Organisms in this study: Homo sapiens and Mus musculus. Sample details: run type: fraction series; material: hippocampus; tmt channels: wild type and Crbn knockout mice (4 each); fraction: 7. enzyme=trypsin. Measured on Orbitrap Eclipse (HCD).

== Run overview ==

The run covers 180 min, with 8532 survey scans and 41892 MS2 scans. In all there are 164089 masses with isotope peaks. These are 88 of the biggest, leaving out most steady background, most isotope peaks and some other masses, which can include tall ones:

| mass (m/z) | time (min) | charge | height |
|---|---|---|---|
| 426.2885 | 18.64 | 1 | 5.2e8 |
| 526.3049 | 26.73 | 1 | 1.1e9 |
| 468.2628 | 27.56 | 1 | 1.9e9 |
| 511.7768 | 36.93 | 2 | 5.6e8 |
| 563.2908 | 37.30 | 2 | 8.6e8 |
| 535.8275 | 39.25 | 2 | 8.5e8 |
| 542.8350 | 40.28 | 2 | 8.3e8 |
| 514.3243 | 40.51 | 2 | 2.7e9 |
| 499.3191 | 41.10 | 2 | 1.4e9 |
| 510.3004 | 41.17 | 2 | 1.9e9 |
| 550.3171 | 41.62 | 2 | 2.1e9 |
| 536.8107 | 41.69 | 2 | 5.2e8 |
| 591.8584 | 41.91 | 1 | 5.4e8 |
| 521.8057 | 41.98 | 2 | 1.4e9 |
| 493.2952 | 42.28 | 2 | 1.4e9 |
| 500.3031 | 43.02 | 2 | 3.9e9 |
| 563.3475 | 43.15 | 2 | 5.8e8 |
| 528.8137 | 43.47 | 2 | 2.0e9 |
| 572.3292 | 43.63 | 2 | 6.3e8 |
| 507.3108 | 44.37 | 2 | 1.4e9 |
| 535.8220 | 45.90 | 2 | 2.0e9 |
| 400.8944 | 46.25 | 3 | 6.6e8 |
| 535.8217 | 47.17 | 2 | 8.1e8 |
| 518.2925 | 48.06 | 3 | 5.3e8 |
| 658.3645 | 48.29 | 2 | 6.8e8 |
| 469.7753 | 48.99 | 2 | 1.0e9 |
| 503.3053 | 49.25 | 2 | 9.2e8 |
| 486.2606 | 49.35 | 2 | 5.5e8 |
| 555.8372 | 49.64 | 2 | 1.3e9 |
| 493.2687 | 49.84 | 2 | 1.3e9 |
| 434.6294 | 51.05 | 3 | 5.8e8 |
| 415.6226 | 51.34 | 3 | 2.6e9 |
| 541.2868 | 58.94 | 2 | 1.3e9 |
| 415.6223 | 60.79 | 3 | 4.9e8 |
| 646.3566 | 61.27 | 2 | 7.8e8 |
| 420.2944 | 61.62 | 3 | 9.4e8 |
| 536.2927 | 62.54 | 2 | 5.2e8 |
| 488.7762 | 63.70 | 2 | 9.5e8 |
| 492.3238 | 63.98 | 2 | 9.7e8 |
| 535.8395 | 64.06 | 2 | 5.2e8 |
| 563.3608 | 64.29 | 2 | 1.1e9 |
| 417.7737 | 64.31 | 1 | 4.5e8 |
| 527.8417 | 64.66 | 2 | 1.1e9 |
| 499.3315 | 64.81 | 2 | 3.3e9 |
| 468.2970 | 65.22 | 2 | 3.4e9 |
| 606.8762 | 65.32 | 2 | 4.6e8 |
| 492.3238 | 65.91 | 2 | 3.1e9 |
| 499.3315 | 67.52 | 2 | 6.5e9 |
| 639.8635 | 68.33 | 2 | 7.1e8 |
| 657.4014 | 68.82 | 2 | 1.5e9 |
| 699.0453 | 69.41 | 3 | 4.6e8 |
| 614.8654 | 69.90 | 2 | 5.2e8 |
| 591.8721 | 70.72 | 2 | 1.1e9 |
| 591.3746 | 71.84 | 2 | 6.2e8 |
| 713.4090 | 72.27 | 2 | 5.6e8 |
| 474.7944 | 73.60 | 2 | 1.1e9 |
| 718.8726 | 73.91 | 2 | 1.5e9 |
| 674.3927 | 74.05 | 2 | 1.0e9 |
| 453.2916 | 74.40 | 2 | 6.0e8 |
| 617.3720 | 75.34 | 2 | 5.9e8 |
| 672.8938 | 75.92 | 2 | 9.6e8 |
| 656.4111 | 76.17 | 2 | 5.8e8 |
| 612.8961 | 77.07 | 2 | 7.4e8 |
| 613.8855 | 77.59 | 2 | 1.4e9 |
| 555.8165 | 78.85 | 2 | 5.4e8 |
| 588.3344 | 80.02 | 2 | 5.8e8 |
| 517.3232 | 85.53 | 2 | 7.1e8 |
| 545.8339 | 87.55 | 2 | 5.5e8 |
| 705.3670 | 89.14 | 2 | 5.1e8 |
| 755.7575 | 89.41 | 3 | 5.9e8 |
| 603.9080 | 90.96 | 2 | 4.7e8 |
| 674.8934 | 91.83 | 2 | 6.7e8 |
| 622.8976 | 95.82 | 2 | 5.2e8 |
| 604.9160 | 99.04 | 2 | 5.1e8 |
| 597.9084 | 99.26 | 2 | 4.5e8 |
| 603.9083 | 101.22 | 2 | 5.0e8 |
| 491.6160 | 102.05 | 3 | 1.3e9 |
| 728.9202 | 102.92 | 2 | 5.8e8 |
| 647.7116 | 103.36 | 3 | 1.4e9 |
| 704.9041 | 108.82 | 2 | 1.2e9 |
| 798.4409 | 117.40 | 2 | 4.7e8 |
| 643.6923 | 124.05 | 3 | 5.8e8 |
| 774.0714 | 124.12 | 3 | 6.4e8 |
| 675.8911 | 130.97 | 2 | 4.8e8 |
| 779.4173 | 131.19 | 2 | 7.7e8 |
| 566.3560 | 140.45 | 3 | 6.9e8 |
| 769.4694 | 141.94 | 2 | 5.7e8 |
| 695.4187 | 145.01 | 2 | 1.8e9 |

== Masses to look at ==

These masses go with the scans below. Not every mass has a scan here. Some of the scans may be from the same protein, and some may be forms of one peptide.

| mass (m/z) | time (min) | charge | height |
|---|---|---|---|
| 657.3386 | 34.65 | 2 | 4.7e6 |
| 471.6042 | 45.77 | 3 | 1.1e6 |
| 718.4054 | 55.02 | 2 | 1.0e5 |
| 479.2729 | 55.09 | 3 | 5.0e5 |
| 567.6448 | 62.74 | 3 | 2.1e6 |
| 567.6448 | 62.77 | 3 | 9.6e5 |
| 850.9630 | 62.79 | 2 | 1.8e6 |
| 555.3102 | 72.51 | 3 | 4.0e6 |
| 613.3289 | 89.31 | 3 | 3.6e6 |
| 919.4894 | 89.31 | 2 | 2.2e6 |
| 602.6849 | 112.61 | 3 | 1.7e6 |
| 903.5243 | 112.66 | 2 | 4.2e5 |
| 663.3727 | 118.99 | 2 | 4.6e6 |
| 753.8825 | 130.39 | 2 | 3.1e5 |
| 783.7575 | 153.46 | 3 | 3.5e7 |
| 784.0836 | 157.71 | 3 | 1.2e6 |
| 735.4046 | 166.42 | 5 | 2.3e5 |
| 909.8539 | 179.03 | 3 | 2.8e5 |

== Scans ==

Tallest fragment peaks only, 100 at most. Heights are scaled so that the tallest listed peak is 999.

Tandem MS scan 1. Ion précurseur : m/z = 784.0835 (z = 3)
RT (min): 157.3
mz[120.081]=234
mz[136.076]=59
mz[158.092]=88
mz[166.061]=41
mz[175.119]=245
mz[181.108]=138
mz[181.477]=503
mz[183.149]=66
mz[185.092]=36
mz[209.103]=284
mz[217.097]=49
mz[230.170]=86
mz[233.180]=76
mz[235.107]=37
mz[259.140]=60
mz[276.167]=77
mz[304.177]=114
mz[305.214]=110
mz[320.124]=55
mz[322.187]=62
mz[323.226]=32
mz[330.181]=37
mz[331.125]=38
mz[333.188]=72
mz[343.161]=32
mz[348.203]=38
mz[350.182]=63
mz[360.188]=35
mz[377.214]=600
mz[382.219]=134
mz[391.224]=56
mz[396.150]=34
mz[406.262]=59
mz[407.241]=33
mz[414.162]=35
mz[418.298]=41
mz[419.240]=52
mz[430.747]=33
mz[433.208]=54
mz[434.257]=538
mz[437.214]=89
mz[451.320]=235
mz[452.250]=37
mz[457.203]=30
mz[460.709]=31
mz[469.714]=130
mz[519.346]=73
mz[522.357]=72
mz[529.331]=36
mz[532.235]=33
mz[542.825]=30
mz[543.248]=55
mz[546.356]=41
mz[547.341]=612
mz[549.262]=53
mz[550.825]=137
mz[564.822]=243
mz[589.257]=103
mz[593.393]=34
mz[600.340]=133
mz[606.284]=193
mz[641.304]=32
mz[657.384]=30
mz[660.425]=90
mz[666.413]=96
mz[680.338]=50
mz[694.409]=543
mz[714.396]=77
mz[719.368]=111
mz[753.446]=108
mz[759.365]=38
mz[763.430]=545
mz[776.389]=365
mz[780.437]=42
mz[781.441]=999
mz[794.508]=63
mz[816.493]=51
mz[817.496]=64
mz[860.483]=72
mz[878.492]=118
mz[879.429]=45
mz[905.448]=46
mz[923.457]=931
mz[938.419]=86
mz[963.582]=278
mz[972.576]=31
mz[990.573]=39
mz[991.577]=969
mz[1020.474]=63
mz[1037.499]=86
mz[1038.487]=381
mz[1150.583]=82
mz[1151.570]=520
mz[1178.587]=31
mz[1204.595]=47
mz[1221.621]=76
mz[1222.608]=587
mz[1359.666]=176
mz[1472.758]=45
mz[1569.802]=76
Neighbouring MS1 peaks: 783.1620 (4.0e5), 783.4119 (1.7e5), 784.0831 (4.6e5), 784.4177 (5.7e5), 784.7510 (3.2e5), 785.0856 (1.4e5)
Possible identities:
- (+304.21)-ELFSPLHALN(+0.98)FGIGGDTTR, probability 98%
From: Platelet-activating factor acetylhydrolase IB subunit alpha2 (Pafah1b2, Q61206)
Fragment annotation: 781.44: b4, 991.58: b6, 923.46: y9, 547.34: b2, 377.21: y3, 1222.61: y12, 763.43: b4-H2O, 694.41: b3, 434.26: b1, 1151.57: y11, 1038.49: y10, 776.39: y8, 209.10: int HA, 963.58: a6, 175.12: y1, 564.82: b7²⁺, 120.08: immonium F, 606.28: y6, 1359.67: y13, 181.11: int HA-CO, 600.34: b8²⁺, 878.49: b5, 719.37: y7, 305.21: whole tag, 753.45: a4, 589.26: y6-NH3, 666.41: a3, 437.21: int HALN(+0.98), 158.09: y1-NH3, 714.40: b10²⁺, 276.17: y2, 1569.80: y15, 519.35: a2, 860.48: b5-H2O, 1020.47: y10-H2O, 322.19: int LHA, 259.14: y2-NH3, 406.26: a1, 320.12: int N(+0.98)FG, 433.21: int LN(+0.98)FG, 549.26: y5, 419.24: int PLHA, 680.34: y13²⁺, 217.10: int FS-H2O, 1204.60: y12-H2O, 905.45: y9-H2O, 1472.76: y14, 331.13: int GGDT, 348.20: int PLH, 759.37: y8-NH3, 235.11: int FS, 529.33: b2-H2O, 185.09: int SP, 360.19: y7²⁺, 532.24: y5-NH3, 343.16: int IGGD

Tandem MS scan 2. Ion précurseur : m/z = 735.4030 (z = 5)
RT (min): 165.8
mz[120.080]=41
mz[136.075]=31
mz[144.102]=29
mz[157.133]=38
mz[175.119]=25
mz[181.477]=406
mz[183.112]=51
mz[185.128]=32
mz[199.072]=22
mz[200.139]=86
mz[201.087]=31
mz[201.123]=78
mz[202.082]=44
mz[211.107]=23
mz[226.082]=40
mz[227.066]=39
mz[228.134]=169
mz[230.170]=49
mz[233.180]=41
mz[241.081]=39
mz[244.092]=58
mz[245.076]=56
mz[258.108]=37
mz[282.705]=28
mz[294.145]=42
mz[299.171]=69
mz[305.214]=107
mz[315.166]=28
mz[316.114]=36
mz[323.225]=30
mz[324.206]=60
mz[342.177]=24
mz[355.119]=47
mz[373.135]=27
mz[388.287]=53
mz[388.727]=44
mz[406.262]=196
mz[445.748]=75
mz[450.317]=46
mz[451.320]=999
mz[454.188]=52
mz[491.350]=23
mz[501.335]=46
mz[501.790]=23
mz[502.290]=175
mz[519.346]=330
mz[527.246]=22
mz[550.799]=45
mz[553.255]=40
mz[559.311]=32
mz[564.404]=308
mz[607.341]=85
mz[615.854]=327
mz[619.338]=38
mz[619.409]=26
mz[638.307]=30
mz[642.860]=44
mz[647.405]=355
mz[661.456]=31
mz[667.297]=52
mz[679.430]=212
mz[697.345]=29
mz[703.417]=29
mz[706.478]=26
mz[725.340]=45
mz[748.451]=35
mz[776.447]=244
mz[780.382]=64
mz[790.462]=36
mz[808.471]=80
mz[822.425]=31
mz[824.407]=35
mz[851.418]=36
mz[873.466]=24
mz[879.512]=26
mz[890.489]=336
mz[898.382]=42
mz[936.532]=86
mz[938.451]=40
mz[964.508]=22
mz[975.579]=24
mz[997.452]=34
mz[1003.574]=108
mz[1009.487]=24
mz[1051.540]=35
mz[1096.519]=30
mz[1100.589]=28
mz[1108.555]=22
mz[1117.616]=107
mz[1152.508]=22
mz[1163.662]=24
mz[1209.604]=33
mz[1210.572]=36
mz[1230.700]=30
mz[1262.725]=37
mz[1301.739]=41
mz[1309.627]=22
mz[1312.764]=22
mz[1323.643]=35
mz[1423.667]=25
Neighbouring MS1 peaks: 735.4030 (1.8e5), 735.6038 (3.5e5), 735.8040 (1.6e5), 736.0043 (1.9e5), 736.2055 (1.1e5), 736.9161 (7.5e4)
Possible identities:
- (+304.21)-TIQENLNLALNSASAIGC(+57.02)HVVNIGAEDLK(+304.21), probability 99%
From: Plastin-2 (Lcp1, Q61233)
Fragment annotation: 451.32: y1, 647.41: b3, 890.49: b5, 519.35: b2, 564.40: y2, 776.45: b4, 679.43: y3, 406.26: b1, 228.13: int NL, 1003.57: b6, 305.21: whole tag, 1117.62: b7, 936.53: y6, 200.14: int NL-CO, 808.47: y4, 299.17: int NLA, 244.09: int EN, 245.08: int ED, 454.19: int GC(+57.02)HV, 355.12: int GC(+57.02)H, 501.34: b2-H2O, 202.08: int NS, 1301.74: b9, 226.08: int EN-H2O, 227.07: int ED-H2O, 157.13: int LA-CO, 258.11: int QE, 1262.73: y9, 790.46: y4-H2O, 316.11: int AED, 748.45: a4, 185.13: int LA, 201.09: int AE, 1230.70: b8, 1100.59: b7-NH3, 282.71: y2²⁺, 315.17: int LNS, 373.14: int GAED, 879.51: y5, 619.41: a3, 975.58: a6, 1163.66: y8, 873.47: b5-NH3, 342.18: int NLN, 491.35: a2

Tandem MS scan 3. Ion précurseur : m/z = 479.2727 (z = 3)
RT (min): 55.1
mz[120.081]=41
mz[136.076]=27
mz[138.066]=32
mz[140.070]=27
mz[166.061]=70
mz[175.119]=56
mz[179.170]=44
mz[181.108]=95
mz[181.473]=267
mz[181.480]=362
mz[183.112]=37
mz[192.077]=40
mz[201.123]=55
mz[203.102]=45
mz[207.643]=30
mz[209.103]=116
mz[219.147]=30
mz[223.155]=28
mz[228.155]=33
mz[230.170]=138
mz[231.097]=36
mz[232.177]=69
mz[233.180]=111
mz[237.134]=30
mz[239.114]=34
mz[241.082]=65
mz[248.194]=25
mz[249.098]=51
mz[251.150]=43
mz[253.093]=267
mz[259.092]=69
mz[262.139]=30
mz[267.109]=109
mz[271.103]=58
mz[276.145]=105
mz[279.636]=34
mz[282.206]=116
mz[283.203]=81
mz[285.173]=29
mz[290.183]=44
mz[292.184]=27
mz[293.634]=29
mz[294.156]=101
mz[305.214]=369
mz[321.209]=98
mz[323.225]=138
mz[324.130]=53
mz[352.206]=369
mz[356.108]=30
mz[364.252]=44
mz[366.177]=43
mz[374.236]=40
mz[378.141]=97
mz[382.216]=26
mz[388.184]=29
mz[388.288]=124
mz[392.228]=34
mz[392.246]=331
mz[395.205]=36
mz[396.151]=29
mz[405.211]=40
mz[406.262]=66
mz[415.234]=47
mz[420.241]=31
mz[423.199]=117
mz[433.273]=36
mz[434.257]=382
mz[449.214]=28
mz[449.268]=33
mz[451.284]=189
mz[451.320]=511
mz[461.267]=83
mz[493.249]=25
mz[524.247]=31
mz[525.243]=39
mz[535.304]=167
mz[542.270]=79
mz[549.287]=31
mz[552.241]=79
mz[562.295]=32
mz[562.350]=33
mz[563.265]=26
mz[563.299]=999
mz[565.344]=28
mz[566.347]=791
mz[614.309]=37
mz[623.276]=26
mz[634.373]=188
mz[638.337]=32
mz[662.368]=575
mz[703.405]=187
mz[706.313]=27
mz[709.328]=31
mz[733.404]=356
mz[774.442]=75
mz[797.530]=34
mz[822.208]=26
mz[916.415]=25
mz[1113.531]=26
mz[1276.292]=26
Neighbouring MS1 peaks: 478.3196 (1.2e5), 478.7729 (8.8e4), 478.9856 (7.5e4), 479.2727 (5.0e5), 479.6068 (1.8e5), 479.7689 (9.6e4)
Possible identities:
- (+304.21)-EEVAHDK(+304.21), probability 99%
From: ATP-binding cassette sub-family A member 2 (Abca2, P41234)
Fragment annotation: 563.30: b2, 566.35: y2, 662.37: b3, 451.32: y1, 434.26: b1, 352.21: y3²⁺, 305.21: whole tag, 733.40: b4, 253.09: int HD, 634.37: a3, 703.41: y3, 535.30: a2, 423.20: int VAHD, 209.10: int AH, 181.11: int AH-CO, 774.44: y4, 406.26: a1, 324.13: int AHD, 493.25: b6²⁺

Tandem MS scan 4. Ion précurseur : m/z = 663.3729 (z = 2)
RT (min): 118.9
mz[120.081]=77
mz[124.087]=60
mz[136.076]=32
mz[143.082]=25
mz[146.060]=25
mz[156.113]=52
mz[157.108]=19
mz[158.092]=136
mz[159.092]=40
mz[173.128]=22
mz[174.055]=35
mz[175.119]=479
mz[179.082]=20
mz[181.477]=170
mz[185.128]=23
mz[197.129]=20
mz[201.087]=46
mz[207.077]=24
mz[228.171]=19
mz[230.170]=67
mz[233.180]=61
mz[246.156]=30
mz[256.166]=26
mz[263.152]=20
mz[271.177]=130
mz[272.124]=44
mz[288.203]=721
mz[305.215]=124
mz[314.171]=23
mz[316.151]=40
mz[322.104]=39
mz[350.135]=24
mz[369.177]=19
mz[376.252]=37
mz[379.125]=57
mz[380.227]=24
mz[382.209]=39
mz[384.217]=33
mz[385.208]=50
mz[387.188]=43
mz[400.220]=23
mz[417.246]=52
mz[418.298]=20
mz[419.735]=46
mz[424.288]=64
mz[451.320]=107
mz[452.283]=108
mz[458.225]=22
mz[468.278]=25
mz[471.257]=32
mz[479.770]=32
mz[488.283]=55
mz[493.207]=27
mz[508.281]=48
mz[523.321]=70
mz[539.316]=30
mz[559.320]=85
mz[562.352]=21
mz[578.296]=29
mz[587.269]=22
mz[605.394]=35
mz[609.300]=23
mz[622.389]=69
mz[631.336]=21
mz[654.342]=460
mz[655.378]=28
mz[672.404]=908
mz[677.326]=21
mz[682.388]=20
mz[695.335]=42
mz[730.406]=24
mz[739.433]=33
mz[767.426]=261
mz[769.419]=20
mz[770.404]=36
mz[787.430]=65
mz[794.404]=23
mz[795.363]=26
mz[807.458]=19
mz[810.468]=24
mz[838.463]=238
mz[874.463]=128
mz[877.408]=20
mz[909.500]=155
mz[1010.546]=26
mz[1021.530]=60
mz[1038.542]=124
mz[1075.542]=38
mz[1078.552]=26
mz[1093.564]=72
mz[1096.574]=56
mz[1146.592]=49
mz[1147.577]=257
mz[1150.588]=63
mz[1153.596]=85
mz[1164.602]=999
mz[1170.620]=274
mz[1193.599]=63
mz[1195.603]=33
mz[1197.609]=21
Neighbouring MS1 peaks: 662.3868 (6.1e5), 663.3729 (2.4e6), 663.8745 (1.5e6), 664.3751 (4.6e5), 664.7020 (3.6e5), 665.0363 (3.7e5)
Possible identities:
- (+304.21)-FSDLAAELR, probability 99%
From: ATP-binding cassette sub-family A member 2 (Abca2, P41234)
Fragment annotation: 672.40: y6, 288.20: y2, 175.12: y1, 654.34: b3, 767.43: b4, 838.46: b5, 909.50: b6, 158.09: y1-NH3, 271.18: y2-NH3, 874.46: y8, 305.22: whole tag, 1038.54: b7, 452.28: b1, 559.32: y5, 120.08: immonium F, 787.43: y7, 424.29: a1, 488.28: y4, 417.25: y3, 385.21: int LAAE, 201.09: int AE, 272.12: int AAE, 387.19: int SDLA, 316.15: int SDL, 770.40: y7-NH3, 739.43: a4, 471.26: y4-NH3, 539.32: b2, 655.38: y6-NH3, 1010.55: a7, 256.17: int LAA, 143.08: int AA, 810.47: a5, 400.22: y3-NH3, 314.17: int AEL, 185.13: int LA, 769.42: y7-H2O, 157.11: y1-H2O

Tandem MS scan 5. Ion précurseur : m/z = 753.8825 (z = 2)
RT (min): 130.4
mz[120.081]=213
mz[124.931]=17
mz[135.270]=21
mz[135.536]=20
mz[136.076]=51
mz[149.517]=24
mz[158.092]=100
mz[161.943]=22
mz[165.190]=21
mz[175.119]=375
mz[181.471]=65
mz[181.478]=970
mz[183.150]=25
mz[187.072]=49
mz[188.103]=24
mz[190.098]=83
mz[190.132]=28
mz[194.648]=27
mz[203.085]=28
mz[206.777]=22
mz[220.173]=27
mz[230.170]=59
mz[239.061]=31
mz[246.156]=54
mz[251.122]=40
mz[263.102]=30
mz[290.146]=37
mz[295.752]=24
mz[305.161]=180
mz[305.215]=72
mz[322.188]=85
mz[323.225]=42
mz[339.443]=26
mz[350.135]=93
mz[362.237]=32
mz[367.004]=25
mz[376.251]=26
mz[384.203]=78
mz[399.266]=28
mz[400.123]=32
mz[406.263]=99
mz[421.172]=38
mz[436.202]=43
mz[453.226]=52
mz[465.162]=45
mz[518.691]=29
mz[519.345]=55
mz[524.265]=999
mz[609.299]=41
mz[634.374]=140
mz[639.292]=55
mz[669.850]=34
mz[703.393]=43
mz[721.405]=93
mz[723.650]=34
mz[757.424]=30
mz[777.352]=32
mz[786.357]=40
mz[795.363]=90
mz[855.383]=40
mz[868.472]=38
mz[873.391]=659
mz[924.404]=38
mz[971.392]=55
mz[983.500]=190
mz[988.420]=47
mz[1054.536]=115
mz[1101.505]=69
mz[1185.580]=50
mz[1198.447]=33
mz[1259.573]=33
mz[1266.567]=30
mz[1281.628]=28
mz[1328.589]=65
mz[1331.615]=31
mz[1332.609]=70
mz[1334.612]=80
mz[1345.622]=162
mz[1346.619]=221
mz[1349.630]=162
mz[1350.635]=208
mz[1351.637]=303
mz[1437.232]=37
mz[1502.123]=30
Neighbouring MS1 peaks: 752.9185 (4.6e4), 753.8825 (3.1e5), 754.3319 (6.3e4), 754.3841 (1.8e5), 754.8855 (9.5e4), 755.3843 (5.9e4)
Possible identities:
- (+304.21)-TLDSFDAMFR, probability 99%
From: Cytoplasmic FMR1-interacting protein 1 (Cyfip1, Q7TMB8) (or a close relative)
Fragment annotation: 524.27: y4, 873.39: y7, 175.12: y1, 120.08: immonium F, 983.50: b6, 305.16: y2-NH3, 634.37: b3, 1054.54: b7, 158.09: y1-NH3, 406.26: b1, 721.41: b4, 350.14: int DSF, 322.19: y2, 305.22: whole tag, 1101.51: y9, 519.35: b2, 639.29: y5, 971.39: y8-NH3, 453.23: y3, 1185.58: b8, 187.07: int DA, 988.42: y8, 465.16: int DSFD, 436.20: y3-NH3, 703.39: b4-H2O, 786.36: y6, 855.38: y7-H2O, 868.47: b5, 421.17: int SFDA, 263.10: int FD, 203.09: int AM

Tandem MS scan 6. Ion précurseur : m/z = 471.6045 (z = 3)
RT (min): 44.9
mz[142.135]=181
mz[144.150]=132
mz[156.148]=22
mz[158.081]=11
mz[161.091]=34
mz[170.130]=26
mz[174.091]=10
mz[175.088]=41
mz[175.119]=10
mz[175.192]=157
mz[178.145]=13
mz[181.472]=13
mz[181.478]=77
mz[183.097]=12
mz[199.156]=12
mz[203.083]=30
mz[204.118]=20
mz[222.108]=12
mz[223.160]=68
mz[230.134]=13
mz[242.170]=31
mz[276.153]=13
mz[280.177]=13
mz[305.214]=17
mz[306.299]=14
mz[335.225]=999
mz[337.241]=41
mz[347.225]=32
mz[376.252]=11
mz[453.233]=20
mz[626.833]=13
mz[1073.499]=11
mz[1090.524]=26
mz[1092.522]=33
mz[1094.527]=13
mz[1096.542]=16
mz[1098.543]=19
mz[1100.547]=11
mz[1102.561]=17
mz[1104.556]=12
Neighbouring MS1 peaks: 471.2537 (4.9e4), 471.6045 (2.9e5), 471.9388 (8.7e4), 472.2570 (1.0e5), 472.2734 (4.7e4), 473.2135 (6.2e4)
Possible identities:
- (+304.21)-ADREEGK(+304.21), probability 80%
From: Polyglutamine-binding protein 1 (Pqbp1, Q91VJ5), if the peptide is right
Fragment annotation: 453.23: b5²⁺, 305.21: whole tag, 376.25: b1

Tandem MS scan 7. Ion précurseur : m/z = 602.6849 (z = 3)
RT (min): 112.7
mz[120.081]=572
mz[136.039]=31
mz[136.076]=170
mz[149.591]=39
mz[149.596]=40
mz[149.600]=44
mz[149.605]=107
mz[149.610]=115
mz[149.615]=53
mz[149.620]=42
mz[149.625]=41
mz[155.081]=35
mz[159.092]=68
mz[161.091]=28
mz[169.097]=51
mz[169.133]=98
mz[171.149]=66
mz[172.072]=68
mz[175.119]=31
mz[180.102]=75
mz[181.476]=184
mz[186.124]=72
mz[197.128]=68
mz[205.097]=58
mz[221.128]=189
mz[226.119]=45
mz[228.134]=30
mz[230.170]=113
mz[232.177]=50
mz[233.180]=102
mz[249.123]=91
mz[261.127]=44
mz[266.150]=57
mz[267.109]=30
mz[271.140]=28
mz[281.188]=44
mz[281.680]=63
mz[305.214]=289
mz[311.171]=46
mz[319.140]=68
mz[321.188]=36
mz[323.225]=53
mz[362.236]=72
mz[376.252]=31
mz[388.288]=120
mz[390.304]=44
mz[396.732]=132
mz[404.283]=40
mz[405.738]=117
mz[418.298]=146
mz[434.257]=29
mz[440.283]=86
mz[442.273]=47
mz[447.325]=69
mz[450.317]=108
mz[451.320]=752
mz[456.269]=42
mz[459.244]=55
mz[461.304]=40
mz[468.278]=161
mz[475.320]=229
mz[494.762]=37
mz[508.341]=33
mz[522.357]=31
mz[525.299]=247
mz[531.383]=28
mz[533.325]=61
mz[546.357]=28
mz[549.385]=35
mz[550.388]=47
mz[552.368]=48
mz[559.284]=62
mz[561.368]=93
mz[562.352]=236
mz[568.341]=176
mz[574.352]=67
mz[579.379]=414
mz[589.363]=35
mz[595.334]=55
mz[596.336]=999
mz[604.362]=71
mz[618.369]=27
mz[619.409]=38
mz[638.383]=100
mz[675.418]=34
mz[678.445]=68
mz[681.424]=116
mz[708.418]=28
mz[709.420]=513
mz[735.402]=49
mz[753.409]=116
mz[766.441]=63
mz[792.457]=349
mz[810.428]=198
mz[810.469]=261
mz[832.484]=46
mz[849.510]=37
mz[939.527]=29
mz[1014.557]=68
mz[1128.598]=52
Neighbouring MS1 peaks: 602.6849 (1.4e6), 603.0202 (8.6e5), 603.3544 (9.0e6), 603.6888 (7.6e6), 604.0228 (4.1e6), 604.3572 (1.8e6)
Possible identities:
- (+304.21)-YGAITFGNVQK(+304.21), probability 99%
From: ATP-binding cassette sub-family A member 2 (Abca2, P41234)
Fragment annotation: 596.34: b3, 451.32: y1, 120.08: immonium F, 709.42: b4, 579.38: y2, 792.46: b5-H2O, 305.21: whole tag, 810.47: b5, 525.30: b2, 562.35: y2-NH3, 221.13: int TF-CO, 568.34: a3, 136.08: immonium Y, 468.28: b1, 681.42: a4, 561.37: y2-H2O, 249.12: int TF, 440.28: a1, 172.07: int GN, 1014.56: b7, 678.45: y3, 319.14: int FGN, 281.68: y2-NH3²⁺, 205.10: int FG, 1128.60: b8, 832.48: y5-NH3, 849.51: y5, 228.13: int VQ, 939.53: b6-H2O, 271.14: int GNV

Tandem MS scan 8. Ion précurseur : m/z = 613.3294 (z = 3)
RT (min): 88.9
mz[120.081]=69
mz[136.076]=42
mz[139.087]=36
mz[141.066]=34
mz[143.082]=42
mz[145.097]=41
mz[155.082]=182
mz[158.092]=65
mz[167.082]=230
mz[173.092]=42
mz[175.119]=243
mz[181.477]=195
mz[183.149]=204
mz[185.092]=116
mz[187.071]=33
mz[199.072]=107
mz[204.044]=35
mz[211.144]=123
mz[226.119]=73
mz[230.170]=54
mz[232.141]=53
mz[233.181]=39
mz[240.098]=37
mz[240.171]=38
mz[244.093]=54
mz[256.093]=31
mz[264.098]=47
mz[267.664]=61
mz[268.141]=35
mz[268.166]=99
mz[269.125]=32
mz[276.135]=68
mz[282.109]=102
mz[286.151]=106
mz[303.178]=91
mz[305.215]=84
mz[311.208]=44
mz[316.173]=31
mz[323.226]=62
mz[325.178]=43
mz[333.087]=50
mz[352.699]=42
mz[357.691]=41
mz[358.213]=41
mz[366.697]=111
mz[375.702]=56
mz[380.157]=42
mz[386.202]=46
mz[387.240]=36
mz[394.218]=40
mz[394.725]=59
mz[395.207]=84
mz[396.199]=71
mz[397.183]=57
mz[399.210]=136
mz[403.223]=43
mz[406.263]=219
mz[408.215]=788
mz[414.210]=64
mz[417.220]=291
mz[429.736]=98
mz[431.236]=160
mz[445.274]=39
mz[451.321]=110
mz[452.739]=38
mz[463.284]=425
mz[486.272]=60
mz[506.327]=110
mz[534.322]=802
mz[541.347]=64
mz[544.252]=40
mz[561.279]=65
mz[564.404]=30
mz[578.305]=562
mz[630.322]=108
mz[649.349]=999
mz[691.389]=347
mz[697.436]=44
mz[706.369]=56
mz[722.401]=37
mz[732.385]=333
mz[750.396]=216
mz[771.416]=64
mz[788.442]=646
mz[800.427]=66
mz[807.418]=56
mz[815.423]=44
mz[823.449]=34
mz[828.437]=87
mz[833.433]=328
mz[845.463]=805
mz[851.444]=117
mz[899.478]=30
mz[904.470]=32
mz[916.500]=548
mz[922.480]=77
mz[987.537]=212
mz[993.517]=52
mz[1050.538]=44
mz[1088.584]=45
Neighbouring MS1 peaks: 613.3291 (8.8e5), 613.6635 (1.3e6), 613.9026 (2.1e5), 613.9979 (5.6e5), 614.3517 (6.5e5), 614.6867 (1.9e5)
Possible identities:
- (+304.21)-TGADTTAAGPLFQQR, probability 99%
From: Polyglutamine-binding protein 1 (Pqbp1, Q91VJ5)
Fragment annotation: 649.35: b4, 845.46: y7, 534.32: b3, 788.44: y6, 578.31: y4, 916.50: y8, 463.28: b2, 691.39: y5, 732.39: b5-H2O, 833.43: b6-H2O, 175.12: y1, 406.26: b1, 750.40: b5, 987.54: y9, 183.15: int PL-CO, 155.08: int GP, 431.24: y3, 211.14: int PL, 851.44: b6, 506.33: a3, 286.15: y2-NH3, 268.17: int GPL, 303.18: y2, 828.44: y7-NH3, 305.22: whole tag, 922.48: b7, 226.12: int AGP, 120.08: immonium F, 276.14: int FQ, 561.28: y4-NH3, 158.09: y1-NH3, 771.42: y6-NH3, 414.21: y3-NH3, 486.27: int PLFQ, 394.73: y6²⁺, 244.09: int GAD, 993.52: b8, 1088.58: y10, 1050.54: b9, 143.08: int AA, 173.09: int TA, 145.10: int TA-CO, 358.21: int PLF, 445.27: b2-H2O, 722.40: a5, 823.45: a6, 187.07: int AD, 904.47: b7-H2O, 899.48: y8-NH3

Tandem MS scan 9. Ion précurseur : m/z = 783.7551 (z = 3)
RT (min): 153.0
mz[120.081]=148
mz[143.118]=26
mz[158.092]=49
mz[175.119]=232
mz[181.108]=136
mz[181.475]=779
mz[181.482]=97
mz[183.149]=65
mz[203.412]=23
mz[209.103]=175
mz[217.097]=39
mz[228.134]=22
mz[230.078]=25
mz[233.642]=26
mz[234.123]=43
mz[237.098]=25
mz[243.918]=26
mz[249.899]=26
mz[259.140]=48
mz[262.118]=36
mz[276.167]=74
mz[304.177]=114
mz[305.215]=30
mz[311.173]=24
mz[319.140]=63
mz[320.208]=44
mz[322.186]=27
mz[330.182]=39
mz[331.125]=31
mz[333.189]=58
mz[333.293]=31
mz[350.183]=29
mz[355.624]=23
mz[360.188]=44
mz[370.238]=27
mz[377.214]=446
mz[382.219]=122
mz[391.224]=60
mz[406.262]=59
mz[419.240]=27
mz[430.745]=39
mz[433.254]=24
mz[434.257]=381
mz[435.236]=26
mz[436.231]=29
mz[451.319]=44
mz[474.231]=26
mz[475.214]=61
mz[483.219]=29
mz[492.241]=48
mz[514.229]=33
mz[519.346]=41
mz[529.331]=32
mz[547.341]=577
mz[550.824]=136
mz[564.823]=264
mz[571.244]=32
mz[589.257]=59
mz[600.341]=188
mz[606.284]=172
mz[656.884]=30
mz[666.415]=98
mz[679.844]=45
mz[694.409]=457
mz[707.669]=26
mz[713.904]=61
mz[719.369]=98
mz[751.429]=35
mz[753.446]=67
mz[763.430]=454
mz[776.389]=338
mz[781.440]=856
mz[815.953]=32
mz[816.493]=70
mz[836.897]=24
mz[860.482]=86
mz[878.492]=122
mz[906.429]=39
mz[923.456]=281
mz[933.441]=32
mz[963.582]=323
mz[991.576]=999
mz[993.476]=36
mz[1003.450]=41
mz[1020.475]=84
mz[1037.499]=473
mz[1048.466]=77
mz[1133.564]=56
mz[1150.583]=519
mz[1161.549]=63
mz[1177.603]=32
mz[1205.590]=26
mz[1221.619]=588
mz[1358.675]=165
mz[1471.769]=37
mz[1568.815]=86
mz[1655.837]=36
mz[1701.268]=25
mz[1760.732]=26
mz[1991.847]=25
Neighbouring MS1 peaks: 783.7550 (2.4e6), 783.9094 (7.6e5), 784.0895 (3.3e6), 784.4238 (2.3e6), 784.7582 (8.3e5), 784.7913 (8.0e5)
Relative to scan 1, the neutral mass is about 0.99 Da lighter. The peaks in common include that scan's y1, y2, y3, y6, y7, y7²⁺, y8 and y9. Moved by the same mass, divided by the ion's charge: that scan's b10²⁺ to 713.90, y10 to 1037.50, y11 to 1150.58, y12 to 1221.62, y13 to 1358.68.
Possible identities:
- (+304.21)-ELFSPLHALNFGIGGDTTR, probability 99%
From: Platelet-activating factor acetylhydrolase IB subunit alpha2 (Pafah1b2, Q61206)
Fragment annotation: 991.58: b6, 781.44: b4, 1221.62: y12, 547.34: b2, 1150.58: y11, 1037.50: y10, 694.41: b3, 763.43: b4-H2O, 377.21: y3, 434.26: b1, 776.39: y8, 963.58: a6, 923.46: y9, 564.82: b7²⁺, 175.12: y1, 600.34: b8²⁺, 209.10: int HA, 606.28: y6, 1358.68: y13, 120.08: immonium F, 181.11: int HA-CO, 878.49: b5, 719.37: y7, 666.42: a3, 1568.82: y15, 860.48: b5-H2O, 1020.48: y10-NH3, 276.17: y2, 753.45: a4, 319.14: int NFG, 713.90: b10²⁺, 475.21: y4-NH3, 406.26: a1, 589.26: y6-NH3, 1133.56: y11-NH3, 158.09: y1-NH3, 259.14: y2-NH3, 492.24: y4, 679.84: y13²⁺, 360.19: y7²⁺, 234.12: int NF-CO, 519.35: a2, 906.43: y9-NH3, 1471.77: y14, 1655.84: y16, 262.12: int NF, 815.95: b12²⁺, 529.33: b2-H2O, 331.13: int GGDT, 656.88: b9²⁺, 305.22: whole tag, 436.23: int HALN, 419.24: int PLHA, 322.19: int LHA, 435.24: int SPLH, 474.23: y4-H2O, 230.08: int GGD, 228.13: int LN

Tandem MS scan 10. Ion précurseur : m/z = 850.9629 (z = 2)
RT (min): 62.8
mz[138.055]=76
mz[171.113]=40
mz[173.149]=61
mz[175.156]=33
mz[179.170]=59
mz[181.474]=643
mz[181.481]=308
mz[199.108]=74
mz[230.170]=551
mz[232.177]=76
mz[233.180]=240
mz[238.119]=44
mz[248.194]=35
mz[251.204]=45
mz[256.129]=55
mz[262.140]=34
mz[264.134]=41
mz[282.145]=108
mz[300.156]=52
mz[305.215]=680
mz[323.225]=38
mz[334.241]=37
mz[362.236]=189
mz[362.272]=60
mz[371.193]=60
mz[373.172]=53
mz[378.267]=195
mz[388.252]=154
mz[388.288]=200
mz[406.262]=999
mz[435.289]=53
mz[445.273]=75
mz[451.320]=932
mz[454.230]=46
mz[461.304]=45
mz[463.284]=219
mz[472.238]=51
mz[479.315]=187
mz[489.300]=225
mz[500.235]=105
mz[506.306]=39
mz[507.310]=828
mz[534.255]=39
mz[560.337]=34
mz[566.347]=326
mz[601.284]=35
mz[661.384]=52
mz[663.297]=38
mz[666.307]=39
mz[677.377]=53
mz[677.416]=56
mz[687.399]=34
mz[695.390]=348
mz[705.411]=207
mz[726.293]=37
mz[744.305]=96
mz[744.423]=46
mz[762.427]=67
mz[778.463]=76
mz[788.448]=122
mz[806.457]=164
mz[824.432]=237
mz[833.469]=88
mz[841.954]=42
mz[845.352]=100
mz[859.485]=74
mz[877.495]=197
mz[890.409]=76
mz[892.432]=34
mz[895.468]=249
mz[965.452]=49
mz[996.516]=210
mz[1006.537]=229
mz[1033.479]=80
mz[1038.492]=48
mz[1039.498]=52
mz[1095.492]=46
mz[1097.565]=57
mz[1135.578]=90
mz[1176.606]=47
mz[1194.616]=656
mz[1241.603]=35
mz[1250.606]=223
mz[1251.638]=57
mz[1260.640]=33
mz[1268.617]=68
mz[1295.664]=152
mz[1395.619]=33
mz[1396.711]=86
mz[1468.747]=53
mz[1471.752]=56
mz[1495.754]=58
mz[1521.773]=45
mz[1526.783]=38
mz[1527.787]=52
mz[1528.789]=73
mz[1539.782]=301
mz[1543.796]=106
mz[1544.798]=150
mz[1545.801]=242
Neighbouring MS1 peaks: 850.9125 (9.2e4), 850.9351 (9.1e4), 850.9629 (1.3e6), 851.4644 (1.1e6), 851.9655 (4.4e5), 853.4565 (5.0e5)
Possible identities:
- (+304.21)-TTPTTAEEDK(+304.21), probability 99%
From: m7GpppN-mRNA hydrolase NUDT17 (Nudt17, Q9CWD3)
Fragment annotation: 406.26: b1, 451.32: y1, 507.31: b2, 305.22: whole tag, 1194.62: y8, 695.39: y3, 566.35: y2, 895.47: y5, 824.43: y4, 1006.54: b7, 489.30: b2-H2O, 1250.61: b9, 996.52: y6, 705.41: b4, 877.50: b6, 378.27: a1, 479.32: a2, 806.46: b5, 1295.66: y9, 788.45: b5-H2O, 282.15: int TPT-H2O, 500.24: int PTTAE, 1135.58: b8, 778.46: a5, 859.49: b6-H2O, 199.11: int TP, 371.19: int PTTA, 1097.57: y7, 677.42: a4, 677.38: y3-H2O, 300.16: int TPT, 1176.61: y8-H2O, 841.95: precursor-H2O²⁺, 171.11: int TP-CO, 687.40: b4-H2O

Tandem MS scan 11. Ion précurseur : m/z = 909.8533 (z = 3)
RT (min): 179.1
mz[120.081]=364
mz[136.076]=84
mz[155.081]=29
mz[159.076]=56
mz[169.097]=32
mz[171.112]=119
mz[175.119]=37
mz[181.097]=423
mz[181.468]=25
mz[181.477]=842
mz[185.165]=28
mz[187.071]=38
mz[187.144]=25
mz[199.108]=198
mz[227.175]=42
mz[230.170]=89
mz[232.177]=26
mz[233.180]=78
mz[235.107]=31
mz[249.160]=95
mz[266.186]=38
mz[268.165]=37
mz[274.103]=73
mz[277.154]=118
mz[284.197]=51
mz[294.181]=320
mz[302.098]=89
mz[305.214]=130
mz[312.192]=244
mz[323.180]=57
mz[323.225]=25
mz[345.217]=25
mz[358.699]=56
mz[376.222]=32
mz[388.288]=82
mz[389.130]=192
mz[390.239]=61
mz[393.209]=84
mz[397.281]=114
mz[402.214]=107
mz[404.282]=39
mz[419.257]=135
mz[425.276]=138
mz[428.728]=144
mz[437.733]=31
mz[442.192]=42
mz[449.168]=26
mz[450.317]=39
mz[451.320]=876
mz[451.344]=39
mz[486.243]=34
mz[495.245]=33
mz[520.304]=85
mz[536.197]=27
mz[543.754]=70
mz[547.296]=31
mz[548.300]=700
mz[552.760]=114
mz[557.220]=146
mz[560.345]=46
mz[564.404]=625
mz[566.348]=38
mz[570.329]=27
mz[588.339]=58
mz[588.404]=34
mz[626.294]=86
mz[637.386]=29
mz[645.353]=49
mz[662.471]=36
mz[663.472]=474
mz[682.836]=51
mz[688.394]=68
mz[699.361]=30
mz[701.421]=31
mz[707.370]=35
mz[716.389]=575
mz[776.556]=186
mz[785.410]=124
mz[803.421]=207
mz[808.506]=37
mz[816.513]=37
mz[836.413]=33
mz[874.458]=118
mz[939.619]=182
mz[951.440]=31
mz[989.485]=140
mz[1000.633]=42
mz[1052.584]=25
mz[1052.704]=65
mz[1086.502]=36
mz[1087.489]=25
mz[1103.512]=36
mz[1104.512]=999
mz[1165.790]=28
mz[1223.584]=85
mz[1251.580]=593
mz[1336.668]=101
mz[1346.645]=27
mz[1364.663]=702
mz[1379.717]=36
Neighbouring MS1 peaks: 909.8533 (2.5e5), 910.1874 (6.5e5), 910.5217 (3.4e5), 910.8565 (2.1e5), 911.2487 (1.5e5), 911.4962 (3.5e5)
Possible identities:
- (+304.21)-NEPASADDFLPTLIYIVLK(+304.21), probability 99%
From: Rab5 GDP/GTP exchange factor (Rabgef1, Q9JM13)
Fragment annotation: 1104.51: b8, 451.32: y1, 1364.66: b10, 548.30: b2, 564.40: y2, 1251.58: b9, 716.39: b4, 663.47: y3, 181.10: int PT-H2O, 120.08: immonium F, 294.18: int LPT-H2O, 312.19: int LPT, 803.42: b5, 199.11: int PT, 389.13: int SADD, 776.56: y4, 939.62: y5, 557.22: int PASADD, 989.49: b7, 425.28: int LPTL, 419.26: b1, 305.21: whole tag, 785.41: b5-H2O, 171.11: int PT-CO, 874.46: b6, 277.15: int IY, 1336.67: a10, 249.16: int IY-CO, 302.10: int ADD, 1223.58: a9, 520.30: a2, 136.08: immonium Y, 274.10: int SAD, 688.39: a4, 1052.70: y6, 390.24: int LIY, 588.34: int PTLIY, 159.08: int AS, 645.35: b3, 442.19: int PASAD, 227.18: int LI, 187.07: int AD, 1086.50: b8-H2O, 376.22: int YIV, 169.10: int PA, 701.42: int PTLIYI, 699.36: b4-NH3, 1165.79: y7, 1346.65: b10-H2O, 449.17: int ADDF, 1087.49: b8-NH3

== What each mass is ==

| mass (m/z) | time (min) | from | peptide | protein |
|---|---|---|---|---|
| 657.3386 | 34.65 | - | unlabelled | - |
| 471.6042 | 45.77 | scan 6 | (+304.21)-ADREEGK(+304.21) (uncertain) | Pqbp1, if the peptide is right |
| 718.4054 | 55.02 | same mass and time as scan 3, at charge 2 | (+304.21)-EEVAHDK(+304.21) | Abca2 |
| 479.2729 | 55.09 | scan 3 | (+304.21)-EEVAHDK(+304.21) | Abca2 |
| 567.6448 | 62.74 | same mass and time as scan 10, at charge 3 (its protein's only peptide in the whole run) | (+304.21)-TTPTTAEEDK(+304.21) | Nudt17 (rests on one peptide) |
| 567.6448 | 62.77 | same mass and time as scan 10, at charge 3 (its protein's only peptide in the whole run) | (+304.21)-TTPTTAEEDK(+304.21) | Nudt17 (rests on one peptide) |
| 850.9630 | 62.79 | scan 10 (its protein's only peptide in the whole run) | (+304.21)-TTPTTAEEDK(+304.21) | Nudt17 (rests on one peptide) |
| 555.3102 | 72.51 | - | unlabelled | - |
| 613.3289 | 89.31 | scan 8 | (+304.21)-TGADTTAAGPLFQQR | Pqbp1 |
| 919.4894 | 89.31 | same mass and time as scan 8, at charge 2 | (+304.21)-TGADTTAAGPLFQQR | Pqbp1 |
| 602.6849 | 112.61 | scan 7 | (+304.21)-YGAITFGNVQK(+304.21) | Abca2 |
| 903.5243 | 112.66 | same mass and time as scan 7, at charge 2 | (+304.21)-YGAITFGNVQK(+304.21) | Abca2 |
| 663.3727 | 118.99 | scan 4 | (+304.21)-FSDLAAELR | Abca2 |
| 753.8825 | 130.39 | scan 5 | (+304.21)-TLDSFDAMFR | Cyfip1 (or a close relative) |
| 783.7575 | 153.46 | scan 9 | (+304.21)-ELFSPLHALNFGIGGDTTR | Pafah1b2 |
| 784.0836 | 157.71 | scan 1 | (+304.21)-ELFSPLHALN(+0.98)FGIGGDTTR | Pafah1b2 |
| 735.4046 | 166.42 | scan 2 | (+304.21)-TIQENLNLALNSASAIGC(+57.02)HVVNIGAEDLK(+304.21) | Lcp1 |
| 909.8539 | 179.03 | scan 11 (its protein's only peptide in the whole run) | (+304.21)-NEPASADDFLPTLIYIVLK(+304.21) | Rabgef1 (rests on one peptide) |

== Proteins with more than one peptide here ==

- Scans 3, 4 and 7: 3 peptides of ATP-binding cassette sub-family A member 2 (Abca2, P41234). These scans cover residues 279-287, 834-840 and 1695-1705 of its 2434 residues.